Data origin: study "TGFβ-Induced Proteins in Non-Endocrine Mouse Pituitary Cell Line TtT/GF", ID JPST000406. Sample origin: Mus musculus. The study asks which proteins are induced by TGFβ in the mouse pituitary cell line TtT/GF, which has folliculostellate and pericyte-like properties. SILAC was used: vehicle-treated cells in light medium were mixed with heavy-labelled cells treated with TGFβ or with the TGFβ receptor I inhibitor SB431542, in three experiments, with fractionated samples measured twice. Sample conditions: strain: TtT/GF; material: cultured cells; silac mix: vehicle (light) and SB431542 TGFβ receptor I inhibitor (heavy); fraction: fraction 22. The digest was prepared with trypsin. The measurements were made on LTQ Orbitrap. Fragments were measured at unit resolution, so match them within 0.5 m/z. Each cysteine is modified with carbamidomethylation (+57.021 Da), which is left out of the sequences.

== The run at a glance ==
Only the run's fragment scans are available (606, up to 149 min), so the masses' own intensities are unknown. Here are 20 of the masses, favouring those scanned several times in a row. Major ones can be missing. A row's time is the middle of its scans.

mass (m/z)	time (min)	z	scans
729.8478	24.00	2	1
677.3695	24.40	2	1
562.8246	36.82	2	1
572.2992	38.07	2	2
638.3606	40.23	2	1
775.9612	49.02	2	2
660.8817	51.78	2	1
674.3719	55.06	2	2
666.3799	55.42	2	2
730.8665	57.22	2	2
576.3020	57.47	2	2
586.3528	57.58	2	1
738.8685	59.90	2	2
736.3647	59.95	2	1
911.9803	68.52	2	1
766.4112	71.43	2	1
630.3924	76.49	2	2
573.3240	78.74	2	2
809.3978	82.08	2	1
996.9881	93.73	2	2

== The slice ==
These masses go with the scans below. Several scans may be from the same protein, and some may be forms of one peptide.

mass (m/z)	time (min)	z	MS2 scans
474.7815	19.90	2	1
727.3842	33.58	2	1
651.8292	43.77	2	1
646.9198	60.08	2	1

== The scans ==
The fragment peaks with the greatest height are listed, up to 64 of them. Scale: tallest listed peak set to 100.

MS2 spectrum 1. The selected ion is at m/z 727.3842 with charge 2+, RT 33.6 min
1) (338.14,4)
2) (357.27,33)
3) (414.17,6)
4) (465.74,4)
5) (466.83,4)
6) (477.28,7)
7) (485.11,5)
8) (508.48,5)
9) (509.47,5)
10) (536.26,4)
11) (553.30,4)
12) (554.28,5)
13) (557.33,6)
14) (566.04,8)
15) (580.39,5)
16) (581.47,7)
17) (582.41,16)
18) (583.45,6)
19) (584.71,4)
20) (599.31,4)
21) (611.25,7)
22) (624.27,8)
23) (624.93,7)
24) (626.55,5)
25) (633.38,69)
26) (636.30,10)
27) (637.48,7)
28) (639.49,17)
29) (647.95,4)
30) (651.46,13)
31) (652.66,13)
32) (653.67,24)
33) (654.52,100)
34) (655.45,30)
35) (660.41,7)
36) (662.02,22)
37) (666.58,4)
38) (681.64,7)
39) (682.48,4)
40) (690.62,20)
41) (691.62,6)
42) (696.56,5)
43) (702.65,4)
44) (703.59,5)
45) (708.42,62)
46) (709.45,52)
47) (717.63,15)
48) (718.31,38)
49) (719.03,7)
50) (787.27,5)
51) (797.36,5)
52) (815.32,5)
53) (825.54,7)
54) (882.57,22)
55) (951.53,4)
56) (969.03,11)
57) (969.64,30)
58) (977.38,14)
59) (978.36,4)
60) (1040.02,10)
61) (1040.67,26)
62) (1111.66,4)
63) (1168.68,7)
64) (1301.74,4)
Peak labels:
477.28 → y(4)
639.49 → y(5)
825.54 → y(7)
882.57 → y(8)
969.64 → y(9)
1040.67 → y(10)
1111.66 → y(11)
1168.68 → y(12)
633.38 → y(13)++
662.02 → y(14)++
414.17 → b(5)
815.32 → b(10)
977.38 → b(11)
1301.74 → b(14)
651.46 → b(14)++
951.53 → y(9)-H2O
554.28 → b(7)-H2O
611.25 → b(8)-H2O
797.36 → b(10)-H2O
718.31 → precursor-H2O++
978.36 → b(11) iso1
Best hit: MGPGAASGGER[Label:13C(6)]PNLK[Label:13C(6)]
Estimated probability: 99%
Protein: Ras-related protein Rab-1B (Rab1b, Q9D1G1)

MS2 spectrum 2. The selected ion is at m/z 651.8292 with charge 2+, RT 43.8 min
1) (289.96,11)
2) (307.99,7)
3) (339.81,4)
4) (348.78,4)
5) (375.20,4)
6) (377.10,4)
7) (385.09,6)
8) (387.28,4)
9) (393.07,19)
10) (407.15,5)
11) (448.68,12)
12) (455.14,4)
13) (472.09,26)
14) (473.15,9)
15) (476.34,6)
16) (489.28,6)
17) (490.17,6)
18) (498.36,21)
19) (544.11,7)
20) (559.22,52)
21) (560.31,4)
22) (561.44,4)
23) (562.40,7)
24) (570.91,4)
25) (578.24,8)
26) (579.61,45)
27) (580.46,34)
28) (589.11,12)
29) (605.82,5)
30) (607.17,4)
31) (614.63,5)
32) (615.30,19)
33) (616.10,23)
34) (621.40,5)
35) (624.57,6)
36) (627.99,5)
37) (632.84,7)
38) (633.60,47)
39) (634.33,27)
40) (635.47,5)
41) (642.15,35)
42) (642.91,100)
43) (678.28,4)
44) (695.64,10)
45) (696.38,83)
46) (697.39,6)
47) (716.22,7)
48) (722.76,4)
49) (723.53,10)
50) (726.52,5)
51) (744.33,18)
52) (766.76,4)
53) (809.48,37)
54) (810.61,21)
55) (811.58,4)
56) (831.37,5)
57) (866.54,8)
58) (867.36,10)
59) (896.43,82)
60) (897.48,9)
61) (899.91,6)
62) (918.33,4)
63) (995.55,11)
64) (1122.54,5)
Peak labels:
385.09 → y(3)
472.09 → y(4)
559.22 → y(5)
696.38 → y(6)
348.78 → y(6)++
809.48 → y(7)
896.43 → y(8)
448.68 → y(8)++
995.55 → y(9)
498.36 → y(9)++
579.61 → y(10)++
307.99 → b(3)
407.15 → b(4)
607.17 → b(6)
744.33 → b(7)
831.37 → b(8)
918.33 → b(9)
1122.54 → b(11)
455.14 → y(4)-NH3
678.28 → y(6)-H2O
289.96 → b(3)-H2O
642.91 → precursor-H2O++
473.15 → y(4) iso1
560.31 → y(5) iso1
697.39 → y(6) iso1
810.61 → y(7) iso1
897.48 → y(8) iso1
Best hit: GSYVSIHSSGFR[Label:13C(6)]
Estimated probability: 99%
Protein: ATP-dependent RNA helicase DDX39A (Ddx39a, Q8VDW0) (or a close relative)

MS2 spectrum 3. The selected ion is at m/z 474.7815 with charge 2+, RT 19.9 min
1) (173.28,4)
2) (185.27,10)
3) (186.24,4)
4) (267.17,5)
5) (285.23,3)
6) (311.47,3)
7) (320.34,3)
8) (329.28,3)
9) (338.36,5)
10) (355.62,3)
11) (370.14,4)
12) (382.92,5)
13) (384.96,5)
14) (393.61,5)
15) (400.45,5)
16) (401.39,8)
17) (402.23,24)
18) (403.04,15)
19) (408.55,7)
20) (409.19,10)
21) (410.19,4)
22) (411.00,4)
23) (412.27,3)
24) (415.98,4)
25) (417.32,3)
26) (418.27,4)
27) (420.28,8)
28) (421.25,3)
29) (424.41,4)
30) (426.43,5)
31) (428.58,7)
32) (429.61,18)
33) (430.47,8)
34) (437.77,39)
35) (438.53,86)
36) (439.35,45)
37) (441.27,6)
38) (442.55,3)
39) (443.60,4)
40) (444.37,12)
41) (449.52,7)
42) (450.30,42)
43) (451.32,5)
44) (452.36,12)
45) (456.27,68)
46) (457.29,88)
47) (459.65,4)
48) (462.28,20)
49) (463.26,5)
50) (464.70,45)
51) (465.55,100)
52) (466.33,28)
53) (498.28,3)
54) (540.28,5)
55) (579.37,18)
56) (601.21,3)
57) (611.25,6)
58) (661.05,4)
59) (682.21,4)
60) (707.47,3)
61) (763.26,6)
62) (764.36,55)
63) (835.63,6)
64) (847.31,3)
Peak labels:
267.17 → y(2)
338.36 → y(3)
409.19 → y(4)
579.37 → y(6)
707.47 → y(7)
764.36 → y(8)
185.27 → b(2)
370.14 → b(4)
540.28 → b(6)
611.25 → b(7)
462.28 → y(5)-H2O
452.36 → b(5)-NH3
465.55 → precursor-H2O++
410.19 → y(4) iso1
Best hit: IAGQVAAANK[Label:13C(6)]
Estimated probability: 99%
Protein: Small ribosomal subunit protein eS19 (Rps19, Q9CZX8)

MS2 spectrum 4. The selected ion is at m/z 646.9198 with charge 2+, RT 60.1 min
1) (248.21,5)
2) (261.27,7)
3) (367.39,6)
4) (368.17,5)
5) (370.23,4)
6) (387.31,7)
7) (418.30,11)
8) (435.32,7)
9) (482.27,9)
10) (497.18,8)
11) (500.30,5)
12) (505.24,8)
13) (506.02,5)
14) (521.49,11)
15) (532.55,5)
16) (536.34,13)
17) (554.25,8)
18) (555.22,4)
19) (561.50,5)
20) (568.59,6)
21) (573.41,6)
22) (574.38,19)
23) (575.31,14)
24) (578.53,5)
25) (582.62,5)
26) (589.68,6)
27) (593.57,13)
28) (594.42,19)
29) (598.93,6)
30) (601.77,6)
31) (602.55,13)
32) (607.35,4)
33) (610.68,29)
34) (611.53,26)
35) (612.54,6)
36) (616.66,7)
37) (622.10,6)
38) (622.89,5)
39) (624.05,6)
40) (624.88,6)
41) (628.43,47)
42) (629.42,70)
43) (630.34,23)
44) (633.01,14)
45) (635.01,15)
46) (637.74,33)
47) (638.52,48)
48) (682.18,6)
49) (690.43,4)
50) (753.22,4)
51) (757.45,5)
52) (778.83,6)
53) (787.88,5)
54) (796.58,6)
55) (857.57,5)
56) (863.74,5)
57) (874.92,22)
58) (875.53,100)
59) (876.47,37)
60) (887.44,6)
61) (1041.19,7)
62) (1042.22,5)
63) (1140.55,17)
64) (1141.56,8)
Peak labels:
536.34 → y(5)
875.53 → y(8)
505.24 → y(9)++
418.30 → b(4)
628.43 → b(6)
757.45 → b(7)
521.49 → b(10)++
857.57 → y(8)-H2O
637.74 → precursor-H2O++
876.47 → y(8) iso1
Best hit: LGLK[Label:13C(6)]PLEVNAVK[Label:13C(6)]
Estimated probability: 99%
Protein: U4/U6.U5 tri-snRNP-associated protein 1 (Sart1, Q9Z315)

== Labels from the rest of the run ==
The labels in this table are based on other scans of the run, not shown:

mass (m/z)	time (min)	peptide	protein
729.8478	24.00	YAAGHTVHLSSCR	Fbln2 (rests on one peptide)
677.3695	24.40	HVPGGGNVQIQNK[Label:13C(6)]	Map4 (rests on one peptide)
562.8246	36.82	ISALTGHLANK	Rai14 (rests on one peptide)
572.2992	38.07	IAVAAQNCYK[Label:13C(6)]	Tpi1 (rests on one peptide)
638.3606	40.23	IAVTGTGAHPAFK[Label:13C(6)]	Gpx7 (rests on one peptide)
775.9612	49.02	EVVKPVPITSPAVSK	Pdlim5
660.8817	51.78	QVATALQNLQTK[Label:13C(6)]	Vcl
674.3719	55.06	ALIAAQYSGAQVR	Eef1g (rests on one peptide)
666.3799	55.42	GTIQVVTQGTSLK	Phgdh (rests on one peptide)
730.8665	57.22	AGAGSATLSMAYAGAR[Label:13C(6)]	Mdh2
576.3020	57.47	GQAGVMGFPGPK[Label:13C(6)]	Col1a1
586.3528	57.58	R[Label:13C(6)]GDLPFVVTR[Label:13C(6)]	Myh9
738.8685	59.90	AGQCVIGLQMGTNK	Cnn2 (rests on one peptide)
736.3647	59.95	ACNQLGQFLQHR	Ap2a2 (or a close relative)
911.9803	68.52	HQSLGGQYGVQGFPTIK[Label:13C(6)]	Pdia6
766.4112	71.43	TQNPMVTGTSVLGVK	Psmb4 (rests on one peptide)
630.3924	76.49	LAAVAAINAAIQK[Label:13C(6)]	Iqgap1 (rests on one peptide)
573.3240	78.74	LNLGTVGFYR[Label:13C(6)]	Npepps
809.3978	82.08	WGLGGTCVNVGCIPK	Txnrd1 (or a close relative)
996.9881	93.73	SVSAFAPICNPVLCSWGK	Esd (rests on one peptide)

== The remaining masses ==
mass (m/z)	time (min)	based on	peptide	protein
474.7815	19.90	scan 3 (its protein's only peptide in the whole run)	IAGQVAAANK[Label:13C(6)]	Rps19 (rests on one peptide)
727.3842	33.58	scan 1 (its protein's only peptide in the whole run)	MGPGAASGGER[Label:13C(6)]PNLK[Label:13C(6)]	Rab1b (rests on one peptide)
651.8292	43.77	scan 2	GSYVSIHSSGFR[Label:13C(6)]	Ddx39a (or a close relative)
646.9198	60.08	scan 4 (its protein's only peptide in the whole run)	LGLK[Label:13C(6)]PLEVNAVK[Label:13C(6)]	Sart1 (rests on one peptide)